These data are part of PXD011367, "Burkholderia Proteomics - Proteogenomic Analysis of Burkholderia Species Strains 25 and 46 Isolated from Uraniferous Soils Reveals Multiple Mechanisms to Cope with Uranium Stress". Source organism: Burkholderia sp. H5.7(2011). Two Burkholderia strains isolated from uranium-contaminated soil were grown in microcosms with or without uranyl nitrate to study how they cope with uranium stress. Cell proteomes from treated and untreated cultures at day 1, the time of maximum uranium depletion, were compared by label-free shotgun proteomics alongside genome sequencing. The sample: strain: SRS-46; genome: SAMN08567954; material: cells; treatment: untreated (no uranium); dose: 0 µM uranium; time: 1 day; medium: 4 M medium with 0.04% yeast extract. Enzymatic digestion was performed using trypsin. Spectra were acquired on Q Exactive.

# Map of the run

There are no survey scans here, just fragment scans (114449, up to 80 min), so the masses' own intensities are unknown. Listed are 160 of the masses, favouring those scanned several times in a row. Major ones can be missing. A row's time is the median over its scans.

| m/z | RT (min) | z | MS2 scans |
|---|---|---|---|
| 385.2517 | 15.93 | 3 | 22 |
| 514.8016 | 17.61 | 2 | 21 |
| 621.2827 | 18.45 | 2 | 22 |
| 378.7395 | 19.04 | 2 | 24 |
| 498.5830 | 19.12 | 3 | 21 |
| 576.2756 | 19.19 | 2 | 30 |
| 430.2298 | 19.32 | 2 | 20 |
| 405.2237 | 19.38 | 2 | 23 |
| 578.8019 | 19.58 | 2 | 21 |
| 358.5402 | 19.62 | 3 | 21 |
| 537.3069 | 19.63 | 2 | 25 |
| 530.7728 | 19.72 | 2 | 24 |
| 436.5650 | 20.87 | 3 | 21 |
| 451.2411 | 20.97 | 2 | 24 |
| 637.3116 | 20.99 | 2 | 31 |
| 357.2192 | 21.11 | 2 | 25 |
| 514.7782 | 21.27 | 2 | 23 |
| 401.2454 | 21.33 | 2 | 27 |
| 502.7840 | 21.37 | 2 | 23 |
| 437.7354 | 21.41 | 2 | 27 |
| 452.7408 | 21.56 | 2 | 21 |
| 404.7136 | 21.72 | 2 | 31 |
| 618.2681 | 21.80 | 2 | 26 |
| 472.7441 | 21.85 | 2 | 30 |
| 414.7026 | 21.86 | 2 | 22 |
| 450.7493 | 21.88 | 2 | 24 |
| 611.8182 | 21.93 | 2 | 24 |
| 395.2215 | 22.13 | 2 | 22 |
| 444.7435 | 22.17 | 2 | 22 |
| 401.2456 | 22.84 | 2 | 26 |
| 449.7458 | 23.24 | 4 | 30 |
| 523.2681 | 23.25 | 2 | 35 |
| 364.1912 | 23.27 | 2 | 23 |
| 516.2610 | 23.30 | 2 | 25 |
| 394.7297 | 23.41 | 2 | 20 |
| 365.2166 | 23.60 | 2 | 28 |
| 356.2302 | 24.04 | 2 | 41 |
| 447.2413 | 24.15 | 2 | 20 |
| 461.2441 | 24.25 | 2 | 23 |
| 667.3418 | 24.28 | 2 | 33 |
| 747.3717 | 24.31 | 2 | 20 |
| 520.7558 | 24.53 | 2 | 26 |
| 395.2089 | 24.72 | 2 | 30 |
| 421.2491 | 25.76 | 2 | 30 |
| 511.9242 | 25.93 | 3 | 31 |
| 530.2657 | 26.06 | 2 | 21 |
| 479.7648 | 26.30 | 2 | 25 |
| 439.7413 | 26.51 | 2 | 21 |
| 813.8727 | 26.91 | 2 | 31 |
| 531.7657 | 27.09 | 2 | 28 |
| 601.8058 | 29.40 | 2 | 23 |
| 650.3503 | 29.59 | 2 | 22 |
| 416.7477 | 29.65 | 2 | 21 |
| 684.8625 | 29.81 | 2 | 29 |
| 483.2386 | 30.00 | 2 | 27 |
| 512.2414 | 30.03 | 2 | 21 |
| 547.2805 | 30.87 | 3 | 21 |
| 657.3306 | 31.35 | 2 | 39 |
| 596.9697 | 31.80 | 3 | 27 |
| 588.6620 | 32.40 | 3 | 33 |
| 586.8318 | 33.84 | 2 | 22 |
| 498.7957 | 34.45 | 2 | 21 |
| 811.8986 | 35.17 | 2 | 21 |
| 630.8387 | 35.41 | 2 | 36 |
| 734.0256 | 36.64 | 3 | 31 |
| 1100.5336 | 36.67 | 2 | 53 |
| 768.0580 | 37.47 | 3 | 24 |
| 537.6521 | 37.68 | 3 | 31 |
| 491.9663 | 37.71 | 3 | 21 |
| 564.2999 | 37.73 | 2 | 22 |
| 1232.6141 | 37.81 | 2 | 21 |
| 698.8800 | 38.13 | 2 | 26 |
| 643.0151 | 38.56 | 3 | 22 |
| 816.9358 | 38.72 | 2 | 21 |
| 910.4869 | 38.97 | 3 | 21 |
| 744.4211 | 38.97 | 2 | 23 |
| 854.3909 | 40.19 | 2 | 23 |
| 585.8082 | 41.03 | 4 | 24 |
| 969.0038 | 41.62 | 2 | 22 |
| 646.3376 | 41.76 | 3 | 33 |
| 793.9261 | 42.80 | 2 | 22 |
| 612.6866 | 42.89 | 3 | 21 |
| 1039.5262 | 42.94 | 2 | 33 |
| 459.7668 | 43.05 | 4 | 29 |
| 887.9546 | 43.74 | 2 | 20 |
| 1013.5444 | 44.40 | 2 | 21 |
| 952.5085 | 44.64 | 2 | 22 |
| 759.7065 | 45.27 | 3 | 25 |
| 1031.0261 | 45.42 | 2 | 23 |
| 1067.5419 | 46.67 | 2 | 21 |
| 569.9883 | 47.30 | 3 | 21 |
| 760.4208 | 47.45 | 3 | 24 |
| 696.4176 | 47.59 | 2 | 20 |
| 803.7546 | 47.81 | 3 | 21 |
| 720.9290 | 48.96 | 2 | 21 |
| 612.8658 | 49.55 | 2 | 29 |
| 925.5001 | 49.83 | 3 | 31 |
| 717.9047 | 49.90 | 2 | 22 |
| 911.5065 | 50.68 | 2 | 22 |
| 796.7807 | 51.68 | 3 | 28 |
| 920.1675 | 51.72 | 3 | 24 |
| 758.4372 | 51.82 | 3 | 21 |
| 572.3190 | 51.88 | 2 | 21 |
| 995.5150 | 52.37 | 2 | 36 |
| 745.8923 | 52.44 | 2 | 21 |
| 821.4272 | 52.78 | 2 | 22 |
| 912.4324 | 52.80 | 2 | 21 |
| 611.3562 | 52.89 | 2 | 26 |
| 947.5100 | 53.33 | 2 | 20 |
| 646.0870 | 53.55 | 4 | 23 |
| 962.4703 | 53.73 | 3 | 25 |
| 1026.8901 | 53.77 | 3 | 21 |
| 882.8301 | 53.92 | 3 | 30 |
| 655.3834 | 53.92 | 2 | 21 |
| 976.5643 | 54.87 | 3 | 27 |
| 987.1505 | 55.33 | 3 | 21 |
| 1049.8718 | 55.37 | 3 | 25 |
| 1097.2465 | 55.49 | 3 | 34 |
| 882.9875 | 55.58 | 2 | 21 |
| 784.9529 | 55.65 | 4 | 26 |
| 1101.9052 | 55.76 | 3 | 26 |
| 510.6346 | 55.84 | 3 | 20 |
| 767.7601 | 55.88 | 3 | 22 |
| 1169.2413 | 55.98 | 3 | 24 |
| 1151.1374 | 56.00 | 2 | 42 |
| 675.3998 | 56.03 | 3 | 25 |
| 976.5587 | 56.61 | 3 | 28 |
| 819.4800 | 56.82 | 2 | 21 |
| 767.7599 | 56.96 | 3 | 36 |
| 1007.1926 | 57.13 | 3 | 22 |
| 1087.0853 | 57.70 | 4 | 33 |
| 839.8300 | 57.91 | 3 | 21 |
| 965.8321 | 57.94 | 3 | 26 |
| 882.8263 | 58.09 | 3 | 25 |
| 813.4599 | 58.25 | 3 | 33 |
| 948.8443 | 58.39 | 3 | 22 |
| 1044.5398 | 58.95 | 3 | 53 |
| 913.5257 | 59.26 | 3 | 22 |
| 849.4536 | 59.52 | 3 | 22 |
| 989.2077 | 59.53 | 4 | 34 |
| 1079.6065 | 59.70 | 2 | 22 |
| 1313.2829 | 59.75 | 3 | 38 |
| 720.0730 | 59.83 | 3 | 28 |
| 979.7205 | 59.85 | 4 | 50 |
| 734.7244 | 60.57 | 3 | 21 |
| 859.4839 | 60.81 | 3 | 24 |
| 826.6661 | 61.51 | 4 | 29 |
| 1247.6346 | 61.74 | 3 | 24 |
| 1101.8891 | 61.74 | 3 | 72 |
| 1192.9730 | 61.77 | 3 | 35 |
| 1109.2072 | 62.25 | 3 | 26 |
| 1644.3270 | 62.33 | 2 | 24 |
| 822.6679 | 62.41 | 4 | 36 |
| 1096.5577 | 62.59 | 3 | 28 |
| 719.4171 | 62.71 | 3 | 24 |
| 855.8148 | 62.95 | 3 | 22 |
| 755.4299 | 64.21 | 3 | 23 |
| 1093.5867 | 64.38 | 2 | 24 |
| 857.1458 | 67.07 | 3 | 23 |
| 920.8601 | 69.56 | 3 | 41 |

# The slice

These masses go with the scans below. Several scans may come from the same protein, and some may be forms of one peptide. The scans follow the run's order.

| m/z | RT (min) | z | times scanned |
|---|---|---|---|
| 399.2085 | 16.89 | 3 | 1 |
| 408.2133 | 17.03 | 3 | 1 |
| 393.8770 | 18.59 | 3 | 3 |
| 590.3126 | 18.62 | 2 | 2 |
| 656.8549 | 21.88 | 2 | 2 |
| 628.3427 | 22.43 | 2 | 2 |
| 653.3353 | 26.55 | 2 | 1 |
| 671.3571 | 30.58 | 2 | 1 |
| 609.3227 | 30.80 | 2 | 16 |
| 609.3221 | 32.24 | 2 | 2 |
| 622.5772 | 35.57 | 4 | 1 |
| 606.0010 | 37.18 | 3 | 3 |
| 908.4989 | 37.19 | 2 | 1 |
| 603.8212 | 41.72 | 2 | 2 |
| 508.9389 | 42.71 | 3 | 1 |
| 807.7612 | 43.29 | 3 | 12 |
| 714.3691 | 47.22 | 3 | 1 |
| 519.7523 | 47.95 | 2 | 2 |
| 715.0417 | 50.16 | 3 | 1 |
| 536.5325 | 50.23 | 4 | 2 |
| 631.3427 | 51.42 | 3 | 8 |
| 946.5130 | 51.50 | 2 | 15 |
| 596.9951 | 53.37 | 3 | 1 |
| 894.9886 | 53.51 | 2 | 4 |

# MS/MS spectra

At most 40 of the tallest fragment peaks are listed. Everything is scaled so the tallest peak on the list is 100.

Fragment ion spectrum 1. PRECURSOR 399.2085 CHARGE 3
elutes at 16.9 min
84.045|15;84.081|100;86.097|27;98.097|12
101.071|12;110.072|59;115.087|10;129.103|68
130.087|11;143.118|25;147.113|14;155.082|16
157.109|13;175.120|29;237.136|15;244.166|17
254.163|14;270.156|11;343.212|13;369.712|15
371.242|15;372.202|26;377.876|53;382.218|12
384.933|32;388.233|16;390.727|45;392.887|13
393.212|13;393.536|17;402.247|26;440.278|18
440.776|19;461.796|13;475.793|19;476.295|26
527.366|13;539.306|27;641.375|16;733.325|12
Identified fragments:
84.045	imm(Q-NH3)
86.097	imm(L/I)
101.071	imm(Q)
110.072	imm(H)
157.109	y1-H2O
175.120	y1
237.136	b2-NH3
254.163	b2
270.156	y4++
377.876	precursor-CH4SO+++
382.218	b3
393.536	precursor-NH3+++
402.247	y3
539.306	y4
Call: RPQM[Oxidation]QHNLR (secure, 99%)
Protein: Aspartate--tRNA(Asp/Asn) ligase (aspS, A0A108C8B6, Burkholderia ubonensis)

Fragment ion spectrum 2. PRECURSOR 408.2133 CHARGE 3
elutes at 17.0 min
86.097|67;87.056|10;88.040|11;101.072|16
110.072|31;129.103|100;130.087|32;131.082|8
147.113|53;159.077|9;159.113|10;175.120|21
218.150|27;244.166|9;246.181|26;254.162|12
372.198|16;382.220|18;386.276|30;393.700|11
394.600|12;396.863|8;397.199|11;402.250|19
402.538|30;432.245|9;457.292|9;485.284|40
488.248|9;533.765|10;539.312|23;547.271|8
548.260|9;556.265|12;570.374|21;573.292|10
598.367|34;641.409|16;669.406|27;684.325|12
Identified fragments: no ion series assigned
Call: unidentified

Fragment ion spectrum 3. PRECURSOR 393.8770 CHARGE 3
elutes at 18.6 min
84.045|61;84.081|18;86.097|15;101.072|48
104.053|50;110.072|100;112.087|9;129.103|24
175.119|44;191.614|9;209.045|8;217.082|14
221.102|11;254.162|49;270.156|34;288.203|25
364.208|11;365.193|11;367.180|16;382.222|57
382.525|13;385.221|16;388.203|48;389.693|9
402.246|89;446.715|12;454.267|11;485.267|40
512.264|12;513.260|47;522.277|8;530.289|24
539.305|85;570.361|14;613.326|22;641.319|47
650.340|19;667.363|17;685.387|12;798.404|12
Against scan 1, the neutral mass is about 15.99 Da lighter. Shared peaks include scan 1's b2, b3, y1, y3, y4 and y4++.
Identified fragments:
84.045	imm(Q-NH3)
86.097	imm(L/I)
101.072	imm(Q)
104.053	imm(M)
110.072	imm(H)
112.087	imm(R-NH3)
175.119	y1
191.614	b3++
254.162	b2
270.156	y4++
288.203	y2
364.208	b3-H2O
365.193	b3-NH3
382.222	b3
385.221	y3-NH3
388.203	precursor-NH3+++
389.693	b6++
402.246	y3
446.715	b7++
485.267	a4
512.264	y8++
513.260	b4
522.277	y4-NH3
539.305	y4
613.326	a5
641.319	b5
650.340	y5-NH3
667.363	y5
798.404	y6
Call: RPQMQHNLR (secure, 99%)
Protein: Aspartate--tRNA(Asp/Asn) ligase (aspS, A0A108C8B6, Burkholderia ubonensis)

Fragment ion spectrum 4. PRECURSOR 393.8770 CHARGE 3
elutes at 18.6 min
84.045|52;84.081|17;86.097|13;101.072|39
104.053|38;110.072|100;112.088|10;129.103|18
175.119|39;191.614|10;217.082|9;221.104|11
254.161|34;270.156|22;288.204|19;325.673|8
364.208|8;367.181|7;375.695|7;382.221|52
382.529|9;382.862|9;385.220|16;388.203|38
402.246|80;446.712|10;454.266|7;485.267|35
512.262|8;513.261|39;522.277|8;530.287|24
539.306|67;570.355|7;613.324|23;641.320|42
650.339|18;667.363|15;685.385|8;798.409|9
Same precursor as scan 3 and at about the same time. Shared peaks include that scan's y1, y2, y3, y4, y4++, y5, y6 and y8++.
Identified fragments:
84.045	imm(Q-NH3)
86.097	imm(L/I)
101.072	imm(Q)
104.053	imm(M)
110.072	imm(H)
112.088	imm(R-NH3)
175.119	y1
191.614	b3++
254.161	b2
270.156	y4++
288.204	y2
325.673	y5-NH3++
364.208	b3-H2O
382.221	b3
385.220	y3-NH3
388.203	precursor-NH3+++
402.246	y3
446.712	b7++
485.267	a4
512.262	y8++
513.261	b4
522.277	y4-NH3
539.306	y4
613.324	a5
641.320	b5
650.339	y5-NH3
667.363	y5
798.409	y6
Call: RPQMQHNLR (secure, 99%)
Protein: Aspartate--tRNA(Asp/Asn) ligase (aspS, A0A108C8B6, Burkholderia ubonensis)

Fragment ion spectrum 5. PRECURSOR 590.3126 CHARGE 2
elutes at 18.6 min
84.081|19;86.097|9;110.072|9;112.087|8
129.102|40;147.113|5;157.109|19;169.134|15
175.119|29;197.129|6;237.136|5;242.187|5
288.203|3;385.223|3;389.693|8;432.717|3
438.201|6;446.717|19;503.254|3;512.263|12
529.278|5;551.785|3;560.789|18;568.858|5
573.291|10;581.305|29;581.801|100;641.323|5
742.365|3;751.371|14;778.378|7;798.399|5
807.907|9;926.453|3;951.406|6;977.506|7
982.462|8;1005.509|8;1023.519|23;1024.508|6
Same neutral mass as scan 3, at another charge and at about the same time. Recurring here: scan 3's b5, b6++, b7++, y1, y2, y6 and y8++.
Identified fragments:
86.097	imm(L/I)
110.072	imm(H)
112.087	imm(R-NH3)
157.109	y1-H2O
175.119	y1
237.136	b2-NH3
288.203	y2
385.223	y3-NH3
389.693	b6++
438.201	b7-NH3++
446.717	b7++
503.254	b8++
512.263	y8++
581.305	precursor-H2O++
581.801	precursor-NH3++
641.323	b5
778.378	b6
798.399	y6
926.453	y7
977.506	a8
1005.509	b8
1023.519	y8
Call: RPQMQHNLR (secure, 99%)
Protein: Aspartate--tRNA(Asp/Asn) ligase (aspS, A0A108C8B6, Burkholderia ubonensis)

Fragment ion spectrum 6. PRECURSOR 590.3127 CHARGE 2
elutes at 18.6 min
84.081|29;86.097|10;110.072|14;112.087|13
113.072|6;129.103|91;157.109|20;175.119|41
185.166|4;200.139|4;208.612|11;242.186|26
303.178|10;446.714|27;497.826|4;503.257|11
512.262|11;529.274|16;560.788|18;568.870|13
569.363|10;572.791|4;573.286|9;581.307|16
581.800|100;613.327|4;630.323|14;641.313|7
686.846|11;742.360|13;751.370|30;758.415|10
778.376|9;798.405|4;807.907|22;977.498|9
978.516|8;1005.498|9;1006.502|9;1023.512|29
Same precursor as scan 5 and at about the same time. The peaks in common include scan 5's b6, b7++, b8, b8++, y1, y6, y8 and y8++.
Identified fragments:
86.097	imm(L/I)
110.072	imm(H)
112.087	imm(R-NH3)
157.109	y1-H2O
175.119	y1
446.714	b7++
503.257	b8++
512.262	y8++
581.307	precursor-H2O++
581.800	precursor-NH3++
613.327	a5
641.313	b5
778.376	b6
798.405	y6
1005.498	b8
1006.502	y8-NH3
1023.512	y8
Call: RPQMQHNLR (secure, 99%)
Protein: Aspartate--tRNA(Asp/Asn) ligase (aspS, A0A108C8B6, Burkholderia ubonensis)

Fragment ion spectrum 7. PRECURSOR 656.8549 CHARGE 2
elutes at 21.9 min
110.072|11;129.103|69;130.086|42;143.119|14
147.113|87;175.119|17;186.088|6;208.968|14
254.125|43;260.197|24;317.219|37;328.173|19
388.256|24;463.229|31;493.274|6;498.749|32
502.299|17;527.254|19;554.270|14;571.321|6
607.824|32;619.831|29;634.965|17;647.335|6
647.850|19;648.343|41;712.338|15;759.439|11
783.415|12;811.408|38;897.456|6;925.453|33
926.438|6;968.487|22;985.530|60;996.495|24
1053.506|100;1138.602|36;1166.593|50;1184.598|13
Identified fragments:
129.103	y1-H2O
130.086	y1-NH3
147.113	y1
186.088	internal-NA
260.197	y2
317.219	y3
328.173	b2
388.256	y4
463.229	b8++
493.274	y10++
498.749	b9++
502.299	y5
527.254	b10++
554.270	b4
571.321	y11++
647.850	precursor-H2O++
648.343	precursor-NH3++
712.338	b6
759.439	y8
783.415	a7
811.408	b7
897.456	a8
925.453	b8
968.487	a9
985.530	y10
996.495	b9
1053.506	b10
1138.602	a11
1166.593	b11
Call: [Carbamidomethyl]-NRPEGTVNAGLK (probable, 85%)
Protein: Aspartate--tRNA(Asp/Asn) ligase (aspS, A0A108C8B6, Burkholderia ubonensis)

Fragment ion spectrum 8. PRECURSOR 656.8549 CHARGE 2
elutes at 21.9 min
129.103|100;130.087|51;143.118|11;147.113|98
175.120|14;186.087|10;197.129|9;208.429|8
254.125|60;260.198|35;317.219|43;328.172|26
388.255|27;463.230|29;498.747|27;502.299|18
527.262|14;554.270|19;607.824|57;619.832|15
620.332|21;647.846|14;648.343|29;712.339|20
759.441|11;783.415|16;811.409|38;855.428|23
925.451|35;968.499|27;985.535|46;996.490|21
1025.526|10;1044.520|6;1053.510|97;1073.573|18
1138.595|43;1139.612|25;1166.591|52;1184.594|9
Same precursor as scan 7 and at about the same time. Shared peaks include scan 7's b11, y1, y2, y3, y4, y5, y8 and y10.
Identified fragments:
129.103	y1-H2O
130.087	y1-NH3
147.113	y1
186.087	internal-NA
260.198	y2
317.219	y3
328.172	b2
388.255	y4
463.230	b8++
498.747	b9++
502.299	y5
527.262	b10++
554.270	b4
647.846	precursor-H2O++
648.343	precursor-NH3++
712.339	b6
759.441	y8
783.415	a7
811.409	b7
925.451	b8
968.499	y10-NH3
985.535	y10
996.490	b9
1053.510	b10
1138.595	a11
1166.591	b11
Call: [Carbamidomethyl]-NRPEGTVNAGLK (favoured, 70%)
Protein: Aspartate--tRNA(Asp/Asn) ligase (aspS, A0A108C8B6, Burkholderia ubonensis), if the peptide is right

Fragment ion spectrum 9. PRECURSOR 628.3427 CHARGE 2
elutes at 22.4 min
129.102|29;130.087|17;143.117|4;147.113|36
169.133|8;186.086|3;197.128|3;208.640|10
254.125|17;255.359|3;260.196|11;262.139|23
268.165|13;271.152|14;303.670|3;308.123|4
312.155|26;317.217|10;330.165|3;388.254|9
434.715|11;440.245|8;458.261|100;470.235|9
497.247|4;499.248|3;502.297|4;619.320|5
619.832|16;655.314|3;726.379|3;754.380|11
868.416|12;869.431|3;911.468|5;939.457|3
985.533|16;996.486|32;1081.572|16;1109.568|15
Relative to scan 7, this peptide measures about 57.02 Da lighter. Recurring here: scan 7's y1, y2, y3, y4, y5 and y10. Shifted by that mass: scan 7's b2 to 271.152, b4 to 497.247, b6 to 655.314, b7 to 754.380, b8 to 868.416.
Identified fragments:
129.102	y1-H2O
130.087	y1-NH3
147.113	y1
186.086	internal-NA
254.125	b2-NH3
260.196	y2
271.152	b2
317.217	y3
388.254	y4
434.715	b8++
470.235	b9++
497.247	b4
502.297	y5
619.832	precursor-NH3++
655.314	b6
754.380	b7
868.416	b8
911.468	a9
939.457	b9
985.533	y10
996.486	b10
1081.572	a11
1109.568	b11
Call: NRPEGTVNAGLK (secure, 99%)
Protein: Aspartate--tRNA(Asp/Asn) ligase (aspS, A0A108C8B6, Burkholderia ubonensis)

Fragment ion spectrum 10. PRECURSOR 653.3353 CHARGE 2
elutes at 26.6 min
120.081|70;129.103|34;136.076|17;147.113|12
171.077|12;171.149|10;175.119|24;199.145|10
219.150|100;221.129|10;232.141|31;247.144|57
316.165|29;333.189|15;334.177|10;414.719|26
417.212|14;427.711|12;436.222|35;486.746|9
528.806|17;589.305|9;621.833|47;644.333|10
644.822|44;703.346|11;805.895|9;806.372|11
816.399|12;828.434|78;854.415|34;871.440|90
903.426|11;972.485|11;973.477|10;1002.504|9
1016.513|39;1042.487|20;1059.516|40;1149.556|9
Identified fragments:
120.081	imm(F)
175.119	y1
219.150	a2
232.141	y2
247.144	b2
316.165	b3-H2O
334.177	b3
417.212	b4-H2O
427.711	y8-NH3++
436.222	y8++
486.746	y9++
589.305	y5
644.333	precursor-H2O++
644.822	precursor-NH3++
703.346	y6
854.415	y8-NH3
871.440	y8
972.485	y9
1042.487	y10-NH3
1059.516	y10
Call: VFSTPANAK[Carbamyl]DGR (probable, 85%)
Protein: Aspartate--tRNA(Asp/Asn) ligase (aspS, A0A108C8B6, Burkholderia ubonensis)

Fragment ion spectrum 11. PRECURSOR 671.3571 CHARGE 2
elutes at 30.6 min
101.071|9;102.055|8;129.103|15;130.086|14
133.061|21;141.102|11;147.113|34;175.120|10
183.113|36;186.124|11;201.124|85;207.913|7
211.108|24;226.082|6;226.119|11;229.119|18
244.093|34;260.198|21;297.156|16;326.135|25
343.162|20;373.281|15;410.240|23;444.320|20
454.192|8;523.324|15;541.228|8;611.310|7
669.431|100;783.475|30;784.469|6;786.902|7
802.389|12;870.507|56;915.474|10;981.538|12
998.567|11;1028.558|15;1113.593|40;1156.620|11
Identified fragments:
101.071	imm(Q)
102.055	a1
129.103	y1-H2O
130.086	y1-NH3
147.113	y1
201.124	a2
211.108	b2-H2O
226.119	internal-PQ
229.119	b2
244.093	internal-DQ
260.198	y2
297.156	internal-PQA
326.135	b3-H2O
343.162	internal-VDQ
373.281	y3
410.240	internal-PQAL
444.320	y4
454.192	b4-H2O
523.324	internal-PQALI
541.228	b5-H2O
669.431	y6
783.475	y7
870.507	y8
981.538	y9-NH3
998.567	y9
1113.593	y10
Call: EVDQSNPQALIK (secure, 99%)
Protein: Toluene tolerance protein (WL73_08445, A0A119NFM6, Burkholderia ubonensis)

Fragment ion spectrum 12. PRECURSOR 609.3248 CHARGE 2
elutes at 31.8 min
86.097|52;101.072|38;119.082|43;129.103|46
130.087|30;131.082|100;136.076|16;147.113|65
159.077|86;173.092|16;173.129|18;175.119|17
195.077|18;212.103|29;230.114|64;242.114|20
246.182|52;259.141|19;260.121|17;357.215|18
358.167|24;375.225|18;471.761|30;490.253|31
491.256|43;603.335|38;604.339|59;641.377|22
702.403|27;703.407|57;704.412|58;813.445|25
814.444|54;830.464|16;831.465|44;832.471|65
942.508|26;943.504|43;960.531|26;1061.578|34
Identified fragments:
86.097	imm(L/I)
101.072	imm(Q)
129.103	y1-H2O
130.087	y1-NH3
131.082	a2
147.113	y1
159.077	b2
242.114	b3-H2O
246.182	y2
260.121	b3
357.215	y3-H2O
375.225	y3
490.253	y4
603.335	y5
702.403	y6
813.445	y7-NH3
830.464	y7
Call: SATQQVLDEVK (secure, 99%)
Protein: Toluene tolerance protein (WL73_08445, A0A119NFM6, Burkholderia ubonensis)

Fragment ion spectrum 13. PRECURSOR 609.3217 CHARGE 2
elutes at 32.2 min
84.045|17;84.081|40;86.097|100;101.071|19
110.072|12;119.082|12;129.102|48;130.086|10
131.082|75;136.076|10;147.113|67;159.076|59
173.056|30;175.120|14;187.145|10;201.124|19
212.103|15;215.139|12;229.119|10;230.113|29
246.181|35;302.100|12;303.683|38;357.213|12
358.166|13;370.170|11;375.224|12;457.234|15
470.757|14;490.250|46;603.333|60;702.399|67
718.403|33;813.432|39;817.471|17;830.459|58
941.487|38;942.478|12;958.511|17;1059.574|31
Same precursor as scan 12 and at about the same time. The peaks in common include that scan's b2, y1, y2, y3, y4, y5, y6 and y7.
Identified fragments:
84.045	imm(E-H2O)
84.081	imm(K-NH3)
86.097	imm(L/I)
101.071	imm(Q)
129.102	y1-H2O
130.086	y1-NH3
131.082	a2
147.113	y1
159.076	b2
201.124	internal-LD-CO
212.103	internal-TQ-H2O
229.119	internal-LD
230.113	internal-TQ
246.181	y2
357.213	y3-H2O
370.170	b4-H2O
375.224	y3
470.757	y8-H2O++
490.250	y4
603.333	y5
702.399	y6
813.432	y7-NH3
830.459	y7
941.487	y8-NH3
958.511	y8
1059.574	y9
Call: SATQQVLDEVK (secure, 99%)
Protein: Toluene tolerance protein (WL73_08445, A0A119NFM6, Burkholderia ubonensis)

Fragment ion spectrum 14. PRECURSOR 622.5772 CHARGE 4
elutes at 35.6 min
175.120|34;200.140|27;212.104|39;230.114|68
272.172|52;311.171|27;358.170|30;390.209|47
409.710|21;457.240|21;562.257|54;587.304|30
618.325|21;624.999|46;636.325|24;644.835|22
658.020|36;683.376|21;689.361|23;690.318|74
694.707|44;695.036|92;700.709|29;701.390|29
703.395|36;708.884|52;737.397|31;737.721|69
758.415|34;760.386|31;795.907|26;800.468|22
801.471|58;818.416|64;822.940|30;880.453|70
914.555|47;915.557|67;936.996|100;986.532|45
Identified fragments:
175.120	y1
212.104	internal-TQ-H2O
230.114	internal-TQ
311.171	y8+++
358.170	internal-TQQ
390.209	y3
409.710	y7++
457.240	internal-TQQV
562.257	y5
587.304	y15+++
618.325	precursor-NH3++++
624.999	y16+++
636.325	y11-NH3++
644.835	y11++
658.020	y17+++
690.318	y6
700.709	y18+++
708.884	y12++
758.415	y13++
818.416	y7
822.940	y14++
880.453	y15++
936.996	y16++
986.532	y17++
Call: SATQQVLDEVKQQTIKQGDTNR (secure, 99%)
Protein: Toluene tolerance protein (WL73_08445, A0A119NFM6, Burkholderia ubonensis)

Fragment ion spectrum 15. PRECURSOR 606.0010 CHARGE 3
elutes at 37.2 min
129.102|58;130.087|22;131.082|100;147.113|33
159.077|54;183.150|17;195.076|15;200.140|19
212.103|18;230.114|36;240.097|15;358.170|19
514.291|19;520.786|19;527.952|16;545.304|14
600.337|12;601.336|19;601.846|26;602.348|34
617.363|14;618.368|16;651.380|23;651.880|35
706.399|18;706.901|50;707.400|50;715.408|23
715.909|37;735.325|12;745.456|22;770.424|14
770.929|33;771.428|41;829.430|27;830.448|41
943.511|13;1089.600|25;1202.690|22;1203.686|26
Identified fragments:
129.102	y1-H2O
130.087	y1-NH3
131.082	a2
147.113	y1
159.077	b2
358.170	internal-TQQ
600.337	y5-NH3
617.363	y5
706.399	y12-NH3++
745.456	y6
770.424	y13-NH3++
Call: SATQQVLDEVKQQTIK (probable, 90%)
Protein: Toluene tolerance protein (WL73_08445, A0A119NFM6, Burkholderia ubonensis)

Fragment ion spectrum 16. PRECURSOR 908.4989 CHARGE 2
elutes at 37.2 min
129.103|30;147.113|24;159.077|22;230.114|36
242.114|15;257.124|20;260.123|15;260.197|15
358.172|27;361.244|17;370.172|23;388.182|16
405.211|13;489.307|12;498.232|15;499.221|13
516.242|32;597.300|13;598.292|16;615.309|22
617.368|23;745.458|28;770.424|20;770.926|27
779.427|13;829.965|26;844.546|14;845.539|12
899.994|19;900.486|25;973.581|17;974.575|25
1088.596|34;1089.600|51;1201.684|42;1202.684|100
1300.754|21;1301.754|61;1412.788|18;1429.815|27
Same neutral mass as scan 15, at another charge and at about the same time. Recurring here: scan 15's b2, y1, y5 and y6.
Identified fragments:
129.103	y1-H2O
147.113	y1
159.077	b2
230.114	internal-TQ
242.114	b3-H2O
257.124	internal-QQ
260.123	b3
260.197	y2
358.172	internal-TQQ
361.244	y3
370.172	b4-H2O
388.182	b4
489.307	y4
498.232	b5-H2O
499.221	b5-NH3
516.242	b5
597.300	b6-H2O
598.292	b6-NH3
615.309	b6
617.368	y5
745.458	y6
770.424	y13-NH3++
770.926	y13-NH3++ 13C
899.994	precursor-NH3++
973.581	y8
1088.596	y9
1201.684	y10
1300.754	y11
Call: SATQQVLDEVKQQTIK (secure, 99%)
Protein: Toluene tolerance protein (WL73_08445, A0A119NFM6, Burkholderia ubonensis)

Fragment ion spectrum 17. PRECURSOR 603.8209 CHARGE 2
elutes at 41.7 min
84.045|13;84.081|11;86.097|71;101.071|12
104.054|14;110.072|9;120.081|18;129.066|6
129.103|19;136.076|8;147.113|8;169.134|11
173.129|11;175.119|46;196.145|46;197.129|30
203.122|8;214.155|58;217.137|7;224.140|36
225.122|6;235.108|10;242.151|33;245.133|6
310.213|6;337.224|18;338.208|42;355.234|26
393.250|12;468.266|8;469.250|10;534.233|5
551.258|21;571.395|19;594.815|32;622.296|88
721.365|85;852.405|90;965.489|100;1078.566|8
Identified fragments:
84.045	imm(Q-NH3)
86.097	imm(L/I)
101.071	a1
104.054	imm(M)
120.081	imm(F)
175.119	y1
214.155	a2
217.137	internal-LM-CO
224.140	b2-H2O
225.122	b2-NH3
242.151	b2
245.133	internal-LM
337.224	b3-H2O
338.208	b3-NH3
355.234	b3
468.266	b4-H2O
469.250	b4-NH3
534.233	y4-NH3
551.258	y4
594.815	precursor-H2O++
622.296	y5
721.365	y6
852.405	y7
965.489	y8
1078.566	y9
Call: QLLMVANFDR (secure, 99%)
Protein: Aspartate--tRNA(Asp/Asn) ligase (aspS, A0A108C8B6, Burkholderia ubonensis)

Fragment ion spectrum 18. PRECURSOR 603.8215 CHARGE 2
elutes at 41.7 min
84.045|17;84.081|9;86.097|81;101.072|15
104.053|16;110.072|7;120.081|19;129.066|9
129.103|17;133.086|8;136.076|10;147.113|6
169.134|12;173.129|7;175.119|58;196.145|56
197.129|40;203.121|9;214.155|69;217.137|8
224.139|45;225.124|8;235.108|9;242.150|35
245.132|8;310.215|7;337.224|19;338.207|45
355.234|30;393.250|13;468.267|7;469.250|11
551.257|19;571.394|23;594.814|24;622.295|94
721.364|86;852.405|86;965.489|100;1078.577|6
Same precursor as scan 17 and at about the same time. The peaks in common include that scan's b3, y1, y4, y5, y6, y7, y8 and y9.
Identified fragments:
84.045	imm(Q-NH3)
86.097	imm(L/I)
101.072	a1
104.053	imm(M)
120.081	imm(F)
175.119	y1
214.155	a2
217.137	internal-LM-CO
224.139	b2-H2O
225.124	b2-NH3
242.150	b2
245.132	internal-LM
337.224	b3-H2O
338.207	b3-NH3
355.234	b3
468.267	b4-H2O
469.250	b4-NH3
551.257	y4
594.814	precursor-H2O++
622.295	y5
721.364	y6
852.405	y7
965.489	y8
1078.577	y9
Call: QLLMVANFDR (secure, 99%)
Protein: Aspartate--tRNA(Asp/Asn) ligase (aspS, A0A108C8B6, Burkholderia ubonensis)

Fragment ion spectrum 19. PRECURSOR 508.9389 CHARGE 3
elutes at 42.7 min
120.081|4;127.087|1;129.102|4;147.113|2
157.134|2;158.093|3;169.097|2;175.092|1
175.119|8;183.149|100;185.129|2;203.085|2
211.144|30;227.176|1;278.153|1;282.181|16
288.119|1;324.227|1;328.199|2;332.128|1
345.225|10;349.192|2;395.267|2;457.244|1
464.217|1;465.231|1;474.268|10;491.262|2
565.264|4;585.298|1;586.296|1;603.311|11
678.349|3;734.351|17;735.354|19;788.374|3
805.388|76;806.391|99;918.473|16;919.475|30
Identified fragments:
120.081	imm(F)
129.102	y1-H2O
147.113	y1
211.144	b2-NH3
278.153	y2
324.227	b3-NH3
349.192	y3
464.217	y4
565.264	y5
678.349	y6
Call: VKLEFTELTDAMK (probable, 90%)
Protein: Aspartate--tRNA(Asp/Asn) ligase (aspS, A0A108C8B6, Burkholderia ubonensis)

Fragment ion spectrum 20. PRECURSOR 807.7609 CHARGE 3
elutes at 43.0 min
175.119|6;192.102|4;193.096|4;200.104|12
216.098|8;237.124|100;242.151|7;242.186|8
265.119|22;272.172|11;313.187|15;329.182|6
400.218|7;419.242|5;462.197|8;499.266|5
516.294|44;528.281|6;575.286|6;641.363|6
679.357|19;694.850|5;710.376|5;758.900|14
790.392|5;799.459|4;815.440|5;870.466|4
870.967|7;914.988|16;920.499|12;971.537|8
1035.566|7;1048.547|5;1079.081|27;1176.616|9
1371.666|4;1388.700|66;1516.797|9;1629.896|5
Identified fragments:
175.119	y1
200.104	internal-AQ
216.098	internal-SGA
237.124	a2
242.151	internal-QL
242.186	internal-LK
265.119	b2
313.187	internal-LAQ
329.182	internal-SGAL
419.242	y3
462.197	b5-H2O
499.266	y4-NH3
516.294	y4
575.286	b6-H2O
679.357	y5
694.850	y11++
758.900	y12++
790.392	y6-NH3
815.440	y13++
870.466	y14-H2O++
870.967	y14-NH3++
914.988	y15++
920.499	y7
971.537	y16++
1035.566	y18++
1048.547	y8
1079.081	y19++
1176.616	y9
1371.666	y11-NH3
1388.700	y11
1516.797	y12
1629.896	y13
Call: TYSGALAQLKPDQQIQYPPFR (uncertain, 50%); alternatively TYSGAIAQLKPDQQIQYPPFR (uncertain, 50%)
Protein: Toluene tolerance protein (WL73_08445, A0A119NFM6, Burkholderia ubonensis)

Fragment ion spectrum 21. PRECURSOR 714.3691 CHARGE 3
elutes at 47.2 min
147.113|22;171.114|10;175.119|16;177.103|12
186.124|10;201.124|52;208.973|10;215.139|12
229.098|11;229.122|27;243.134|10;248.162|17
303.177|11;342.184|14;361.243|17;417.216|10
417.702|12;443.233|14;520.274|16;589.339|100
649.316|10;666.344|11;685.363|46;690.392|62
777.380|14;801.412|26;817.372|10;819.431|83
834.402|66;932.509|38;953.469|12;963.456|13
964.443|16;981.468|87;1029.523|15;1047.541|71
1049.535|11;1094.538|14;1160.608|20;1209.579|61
Identified fragments:
147.113	y1
215.139	internal-LT
229.098	internal-PM
243.134	internal-IE
248.162	y2
342.184	internal-PML
361.243	y3
417.702	b7++
443.233	internal-TPML
520.274	b4
589.339	y5
649.316	b5
690.392	y6
777.380	b6
801.412	y7-H2O
817.372	b7-NH3
819.431	y7
834.402	b7
932.509	y8
953.469	a8
963.456	b8-H2O
964.443	b8-NH3
981.468	b8
1029.523	y9-H2O
1047.541	y9
1094.538	b9
1160.608	y10
1209.579	b10
Call: KYLDEQGFIDIETPMLTK (secure, 99%)
Protein: Aspartate--tRNA(Asp/Asn) ligase (aspS, A0A108C8B6, Burkholderia ubonensis)

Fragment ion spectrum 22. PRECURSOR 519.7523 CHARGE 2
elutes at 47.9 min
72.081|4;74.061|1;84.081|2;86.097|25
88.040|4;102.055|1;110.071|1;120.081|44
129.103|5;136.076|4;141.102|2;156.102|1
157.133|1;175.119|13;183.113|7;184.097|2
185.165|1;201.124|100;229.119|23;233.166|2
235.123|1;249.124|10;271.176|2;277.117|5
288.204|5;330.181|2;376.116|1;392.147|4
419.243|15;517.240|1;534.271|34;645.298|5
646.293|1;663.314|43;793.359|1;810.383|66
Identified fragments:
86.097	imm(L/I)
88.040	a1
102.055	imm(E)
120.081	imm(F)
175.119	y1
201.124	a2
229.119	b2
249.124	internal-FE-CO
271.176	y2-NH3
277.117	internal-FE
288.204	y2
376.116	internal-EDM
392.147	internal-FED
419.243	y3
517.240	y4-NH3
534.271	y4
645.298	y5-H2O
646.293	y5-NH3
663.314	y5
793.359	y6-NH3
810.383	y6
Call: DLFEDMIR (secure, 99%)
Protein: Aspartate--tRNA(Asp/Asn) ligase (aspS, A0A108C8B6, Burkholderia ubonensis)

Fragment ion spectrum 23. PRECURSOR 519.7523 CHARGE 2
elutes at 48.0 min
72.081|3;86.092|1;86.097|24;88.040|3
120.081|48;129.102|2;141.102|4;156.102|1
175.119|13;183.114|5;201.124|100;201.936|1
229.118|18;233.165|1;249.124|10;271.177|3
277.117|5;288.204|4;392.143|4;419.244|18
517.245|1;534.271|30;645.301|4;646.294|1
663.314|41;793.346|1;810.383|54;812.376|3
The same precursor as scan 22 and at about the same time. Shared peaks include scan 22's b2, y1, y2, y3, y4, y5 and y6.
Identified fragments:
86.097	imm(L/I)
88.040	a1
120.081	imm(F)
175.119	y1
201.124	a2
229.118	b2
249.124	internal-FE-CO
271.177	y2-NH3
277.117	internal-FE
288.204	y2
392.143	internal-FED
419.244	y3
517.245	y4-NH3
534.271	y4
645.301	y5-H2O
663.314	y5
810.383	y6
Call: DLFEDMIR (secure, 99%)
Protein: Aspartate--tRNA(Asp/Asn) ligase (aspS, A0A108C8B6, Burkholderia ubonensis)

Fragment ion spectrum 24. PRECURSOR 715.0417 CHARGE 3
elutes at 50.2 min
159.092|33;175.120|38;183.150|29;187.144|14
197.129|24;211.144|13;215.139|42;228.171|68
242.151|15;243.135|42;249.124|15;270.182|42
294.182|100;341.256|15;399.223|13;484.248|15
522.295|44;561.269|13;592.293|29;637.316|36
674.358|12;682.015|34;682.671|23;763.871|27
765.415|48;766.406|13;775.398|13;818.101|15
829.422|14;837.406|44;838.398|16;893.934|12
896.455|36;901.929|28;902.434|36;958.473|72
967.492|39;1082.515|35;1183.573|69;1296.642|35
Against scan 19, this peptide measures about 618.31 Da heavier. Shifted by that mass: that scan's y1 to 765.415 (y6 here), y2 to 896.455 (y7 here), y3 to 967.492 (y8 here), y4 to 1082.515 (y9 here), y5 to 1183.573 (y10 here).
Identified fragments:
187.144	internal-LT-CO
197.129	internal-LT-H2O
211.144	b2-NH3
215.139	internal-LT
228.171	b2
243.135	internal-LE
249.124	internal-FT
294.182	y2
341.256	b3
484.248	y8++
522.295	y4
592.293	y10++
637.316	y5
682.015	y17+++
763.871	y13++
765.415	y6
837.406	y14++
896.455	y7
901.929	y15++
902.434	y15++ 13C
958.473	y16++
967.492	y8
1082.515	y9
1183.573	y10
1296.642	y11
Call: VKLEFTELTDAMKDVEFK (secure, 99%)
Protein: Aspartate--tRNA(Asp/Asn) ligase (aspS, A0A108C8B6, Burkholderia ubonensis)

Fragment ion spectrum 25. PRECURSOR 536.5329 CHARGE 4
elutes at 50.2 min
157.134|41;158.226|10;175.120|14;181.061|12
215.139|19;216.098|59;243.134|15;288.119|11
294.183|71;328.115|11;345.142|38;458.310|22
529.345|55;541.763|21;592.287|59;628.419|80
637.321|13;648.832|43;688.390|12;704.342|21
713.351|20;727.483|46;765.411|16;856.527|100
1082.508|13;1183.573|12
The same neutral mass as scan 24, in a different charge state and at about the same time. The peaks in common include that scan's y2, y5, y6, y9, y10 and y10++.
Identified fragments:
288.119	internal-TDA
294.183	y2
541.763	y9++
592.287	y10++
637.321	y5
648.832	y11++
704.342	y12-H2O++
713.351	y12++
765.411	y6
1082.508	y9
1183.573	y10
Call: VKLEFTELTDAMKDVEFK (probable, 90%)
Protein: Aspartate--tRNA(Asp/Asn) ligase (aspS, A0A108C8B6, Burkholderia ubonensis)

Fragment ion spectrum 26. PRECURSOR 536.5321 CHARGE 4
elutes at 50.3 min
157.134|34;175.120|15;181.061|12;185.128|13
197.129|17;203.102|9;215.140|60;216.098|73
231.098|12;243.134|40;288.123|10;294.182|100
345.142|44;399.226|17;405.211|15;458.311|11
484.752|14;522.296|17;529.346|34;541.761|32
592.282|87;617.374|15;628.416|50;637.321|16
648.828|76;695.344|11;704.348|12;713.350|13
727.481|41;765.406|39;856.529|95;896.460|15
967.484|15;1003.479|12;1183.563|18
Same precursor as scan 25 and at about the same time. Recurring here: scan 25's y2, y5, y6, y9++, y10, y10++, y11++ and y12++.
Identified fragments:
197.129	internal-LT-H2O
203.102	internal-TE-CO
215.140	internal-LT
231.098	internal-TE
243.134	internal-LE
294.182	y2
405.211	y3-H2O
522.296	y4
541.761	y9++
592.282	y10++
617.374	b5
637.321	y5
648.828	y11++
704.348	y12-H2O++
713.350	y12++
765.406	y6
896.460	y7
967.484	y8
1183.563	y10
Call: VKLEFTELTDAMKDVEFK (secure, 99%)
Protein: Aspartate--tRNA(Asp/Asn) ligase (aspS, A0A108C8B6, Burkholderia ubonensis)

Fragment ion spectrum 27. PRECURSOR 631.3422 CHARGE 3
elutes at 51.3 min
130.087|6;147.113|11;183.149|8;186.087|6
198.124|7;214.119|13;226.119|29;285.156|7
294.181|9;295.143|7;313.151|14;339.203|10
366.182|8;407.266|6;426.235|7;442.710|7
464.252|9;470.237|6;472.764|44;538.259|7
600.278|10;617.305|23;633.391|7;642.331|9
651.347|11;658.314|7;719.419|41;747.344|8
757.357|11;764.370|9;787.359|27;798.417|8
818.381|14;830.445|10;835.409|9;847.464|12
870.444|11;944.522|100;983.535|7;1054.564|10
Identified fragments:
130.087	y1-NH3
147.113	y1
186.087	internal-NA
198.124	internal-PQ-CO
214.119	b2
226.119	internal-PQ
285.156	b3
294.181	y2
295.143	internal-FF
313.151	internal-PQS
339.203	internal-LPQ
366.182	internal-FFA
407.266	y3
426.235	internal-LPQS
464.252	y8-NH3++
470.237	b5
472.764	y8++
538.259	internal-PQSPQ
600.278	b6-NH3
617.305	b6
651.347	internal-PQSPQL
747.344	b7-NH3
764.370	b7
818.381	b8-NH3
830.445	y7-NH3
835.409	b8
847.464	y7
944.522	y8
Call: VNAGQFFALPQSPQLFK (secure, 99%)
Protein: Aspartate--tRNA(Asp/Asn) ligase (aspS, A0A108C8B6, Burkholderia ubonensis)

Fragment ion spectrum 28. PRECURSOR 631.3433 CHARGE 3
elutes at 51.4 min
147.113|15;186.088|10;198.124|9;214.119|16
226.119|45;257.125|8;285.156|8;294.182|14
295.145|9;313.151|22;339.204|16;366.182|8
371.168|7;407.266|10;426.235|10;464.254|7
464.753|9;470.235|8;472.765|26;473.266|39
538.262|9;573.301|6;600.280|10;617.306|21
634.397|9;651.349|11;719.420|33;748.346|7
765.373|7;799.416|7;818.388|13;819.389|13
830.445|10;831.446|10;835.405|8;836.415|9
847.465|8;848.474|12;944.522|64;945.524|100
The same precursor as scan 27 and at about the same time. The peaks in common include scan 27's b6, b8, y1, y2, y3, y7, y8 and y8++.
Identified fragments:
147.113	y1
186.088	internal-NA
198.124	internal-PQ-CO
214.119	b2
226.119	internal-PQ
257.125	internal-AGQ
285.156	b3
294.182	y2
295.145	internal-FF
313.151	internal-PQS
339.204	internal-LPQ
366.182	internal-FFA
371.168	internal-NAGQ
407.266	y3
426.235	internal-LPQS
464.254	y8-NH3++
470.235	b5
472.765	y8++
538.262	internal-PQSPQ
600.280	b6-NH3
617.306	b6
651.349	internal-PQSPQL
818.388	b8-NH3
819.389	b8-NH3 13C
830.445	y7-NH3
831.446	y15-NH3++
835.405	b8
847.465	y7
944.522	y8
Call: VNAGQFFALPQSPQLFK (secure, 99%)
Protein: Aspartate--tRNA(Asp/Asn) ligase (aspS, A0A108C8B6, Burkholderia ubonensis)

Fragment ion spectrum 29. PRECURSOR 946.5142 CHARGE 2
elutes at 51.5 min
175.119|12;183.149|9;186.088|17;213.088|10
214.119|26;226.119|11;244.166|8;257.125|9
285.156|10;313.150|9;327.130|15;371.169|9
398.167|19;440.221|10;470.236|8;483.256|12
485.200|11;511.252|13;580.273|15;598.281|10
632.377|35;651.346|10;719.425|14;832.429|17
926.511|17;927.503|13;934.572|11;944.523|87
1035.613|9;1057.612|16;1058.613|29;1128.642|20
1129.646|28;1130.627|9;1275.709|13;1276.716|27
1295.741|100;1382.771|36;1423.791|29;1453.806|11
Same neutral mass as scan 28, in a different charge state and at about the same time. The peaks in common include that scan's b2, b3, b5 and y8.
Identified fragments:
214.119	b2
257.125	internal-AGQ
285.156	b3
313.150	internal-PQS
371.169	internal-NAGQ
470.236	b5
632.377	y5
651.346	internal-PQSPQL
926.511	y8-H2O
927.503	y8-NH3
944.523	y8
1057.612	y9
1128.642	y10
1275.709	y11
Call: VNAGQFFALPQSPQLFK (secure, 99%)
Protein: Aspartate--tRNA(Asp/Asn) ligase (aspS, A0A108C8B6, Burkholderia ubonensis)
Probably co-isolated: LPDNASPYTSTIVFLVR/2 at m/z 947.02, with y1 175.119, b5 511.252, b6 598.281, y8 934.572, y11 1295.741, y12 1382.771, y13 1453.806

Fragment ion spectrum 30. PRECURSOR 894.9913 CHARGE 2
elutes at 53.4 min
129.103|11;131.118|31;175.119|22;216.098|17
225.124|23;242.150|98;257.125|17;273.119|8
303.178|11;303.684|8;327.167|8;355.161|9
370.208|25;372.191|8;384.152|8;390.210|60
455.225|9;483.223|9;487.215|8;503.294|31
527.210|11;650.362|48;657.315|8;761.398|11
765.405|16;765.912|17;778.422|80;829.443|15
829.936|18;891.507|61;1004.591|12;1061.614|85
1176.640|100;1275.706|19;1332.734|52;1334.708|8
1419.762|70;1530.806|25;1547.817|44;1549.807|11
Identified fragments:
175.119	y1
216.098	internal-QS
225.124	b2-NH3
242.150	b2
257.125	internal-QQ
273.119	internal-QSG
303.178	y2
370.208	b3
372.191	internal-QSGV
390.210	y3
503.294	y4
650.362	y5
761.398	y6-NH3
765.405	y14-H2O++
765.912	y14-H2O++ 13C
778.422	y6
829.443	y15-H2O++
829.936	y15-NH3++
891.507	y7
1004.591	y8
1061.614	y9
1176.640	y10
1275.706	y11
1332.734	y12
1419.762	y13
1530.806	y14-NH3
1547.817	y14
Call: IQQSGVDGLIQFLSQR (secure, 99%)
Protein: a variant or close relative of Toluene tolerance protein (WL73_08445, A0A119NFM6, Burkholderia ubonensis)

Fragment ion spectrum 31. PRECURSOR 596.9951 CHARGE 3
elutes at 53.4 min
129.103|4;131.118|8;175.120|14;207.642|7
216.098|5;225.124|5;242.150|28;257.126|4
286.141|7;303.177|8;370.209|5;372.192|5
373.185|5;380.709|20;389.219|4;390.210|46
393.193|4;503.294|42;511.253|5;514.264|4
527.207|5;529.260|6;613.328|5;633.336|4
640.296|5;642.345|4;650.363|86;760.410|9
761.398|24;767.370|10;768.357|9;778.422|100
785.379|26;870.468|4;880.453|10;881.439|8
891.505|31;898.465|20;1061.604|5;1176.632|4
The same neutral mass as scan 30, at another charge and at about the same time. Recurring here: scan 30's y2, y3, y4, y5, y6, y7, y9 and y10.
Identified fragments:
175.120	y1
216.098	internal-QS
225.124	b2-NH3
242.150	b2
257.126	internal-QQ
286.141	internal-DGL
303.177	y2
370.209	b3
373.185	y3-NH3
380.709	y6-H2O++
389.219	internal-IQF
390.210	y3
503.294	y4
514.264	b5
613.328	b6
633.336	y5-NH3
650.363	y5
760.410	y6-H2O
761.398	y6-NH3
767.370	b8-H2O
768.357	b8-NH3
778.422	y6
785.379	b8
870.468	a9
880.453	b9-H2O
881.439	b9-NH3
891.505	y7
898.465	b9
1061.604	y9
1176.632	y10
Call: IQQSGVDGLIQFLSQR (secure, 99%)
Protein: a variant or close relative of Toluene tolerance protein (WL73_08445, A0A119NFM6, Burkholderia ubonensis)

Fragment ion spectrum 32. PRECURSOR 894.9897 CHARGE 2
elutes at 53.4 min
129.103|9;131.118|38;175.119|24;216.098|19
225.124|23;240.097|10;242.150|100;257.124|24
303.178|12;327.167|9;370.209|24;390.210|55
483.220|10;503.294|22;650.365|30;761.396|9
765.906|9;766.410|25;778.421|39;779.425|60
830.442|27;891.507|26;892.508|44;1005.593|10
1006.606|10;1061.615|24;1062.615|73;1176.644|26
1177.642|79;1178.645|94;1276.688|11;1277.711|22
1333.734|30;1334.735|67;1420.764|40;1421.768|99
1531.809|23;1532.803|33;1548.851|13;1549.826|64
Same neutral mass as scan 31, in a different charge state and at about the same time. Recurring here: that scan's y2, y3, y4, y5, y6, y7, y9 and y10.
Identified fragments:
175.119	y1
225.124	b2-NH3
242.150	b2
303.178	y2
370.209	b3
390.210	y3
503.294	y4
650.365	y5
761.396	y6-NH3
765.906	y14-NH3++
778.421	y6
891.507	y7
1061.615	y9
1176.644	y10
Call: IQQSGVDGLIQFLSQR (secure, 99%)
Protein: a variant or close relative of Toluene tolerance protein (WL73_08445, A0A119NFM6, Burkholderia ubonensis)

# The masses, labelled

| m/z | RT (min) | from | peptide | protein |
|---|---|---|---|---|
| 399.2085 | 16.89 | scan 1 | RPQM[Oxidation]QHNLR | aspS |
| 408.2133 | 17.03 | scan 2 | unknown | - |
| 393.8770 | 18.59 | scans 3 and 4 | RPQMQHNLR | aspS |
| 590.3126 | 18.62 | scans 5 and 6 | RPQMQHNLR | aspS |
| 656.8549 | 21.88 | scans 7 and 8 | [Carbamidomethyl]-NRPEGTVNAGLK | aspS |
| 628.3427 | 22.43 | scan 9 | NRPEGTVNAGLK | aspS |
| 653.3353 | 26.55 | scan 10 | VFSTPANAK[Carbamyl]DGR | aspS |
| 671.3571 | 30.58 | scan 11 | EVDQSNPQALIK | Toluene tolerance protein (A0A119NFM6) |
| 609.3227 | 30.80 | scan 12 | SATQQVLDEVK | Toluene tolerance protein (A0A119NFM6) |
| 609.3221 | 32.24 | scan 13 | SATQQVLDEVK | Toluene tolerance protein (A0A119NFM6) |
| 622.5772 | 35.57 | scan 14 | SATQQVLDEVKQQTIKQGDTNR | Toluene tolerance protein (A0A119NFM6) |
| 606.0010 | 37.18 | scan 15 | SATQQVLDEVKQQTIK | Toluene tolerance protein (A0A119NFM6) |
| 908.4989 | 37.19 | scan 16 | SATQQVLDEVKQQTIK | Toluene tolerance protein (A0A119NFM6) |
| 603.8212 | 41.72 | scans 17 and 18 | QLLMVANFDR | aspS |
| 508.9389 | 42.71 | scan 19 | VKLEFTELTDAMK | aspS |
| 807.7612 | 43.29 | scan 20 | TYSGALAQLKPDQQIQYPPFR (I or L uncertain) | Toluene tolerance protein (A0A119NFM6) |
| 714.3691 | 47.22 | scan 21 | KYLDEQGFIDIETPMLTK | aspS |
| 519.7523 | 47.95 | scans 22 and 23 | DLFEDMIR | aspS |
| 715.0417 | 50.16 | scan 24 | VKLEFTELTDAMKDVEFK | aspS |
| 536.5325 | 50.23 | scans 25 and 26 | VKLEFTELTDAMKDVEFK | aspS |
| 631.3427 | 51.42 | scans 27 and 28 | VNAGQFFALPQSPQLFK | aspS |
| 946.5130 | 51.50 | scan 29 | VNAGQFFALPQSPQLFK | aspS |
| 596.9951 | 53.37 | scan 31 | IQQSGVDGLIQFLSQR | a variant or close relative of Toluene tolerance protein (A0A119NFM6) |
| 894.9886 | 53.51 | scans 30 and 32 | IQQSGVDGLIQFLSQR | a variant or close relative of Toluene tolerance protein (A0A119NFM6) |

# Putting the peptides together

- Scans 1, 3, 4, 5, 6, 7, 9, 10, 17, 18, 19, 21, 22, 23, 24, 25, 26, 27, 28 and 29: 9 peptides of Aspartate--tRNA(Asp/Asn) ligase (aspS, A0A108C8B6, Burkholderia ubonensis). These scans cover residues 79-90, 134-142, 153-170, 185-211, 249-256 and 292-321 of its 600 residues. Scan 8 may belong here too.
- Scans 11, 12, 13, 14, 15, 16, 20, 30, 31 and 32: 6 peptides of Toluene tolerance protein (WL73_08445, A0A119NFM6, Burkholderia ubonensis) or of its close relatives.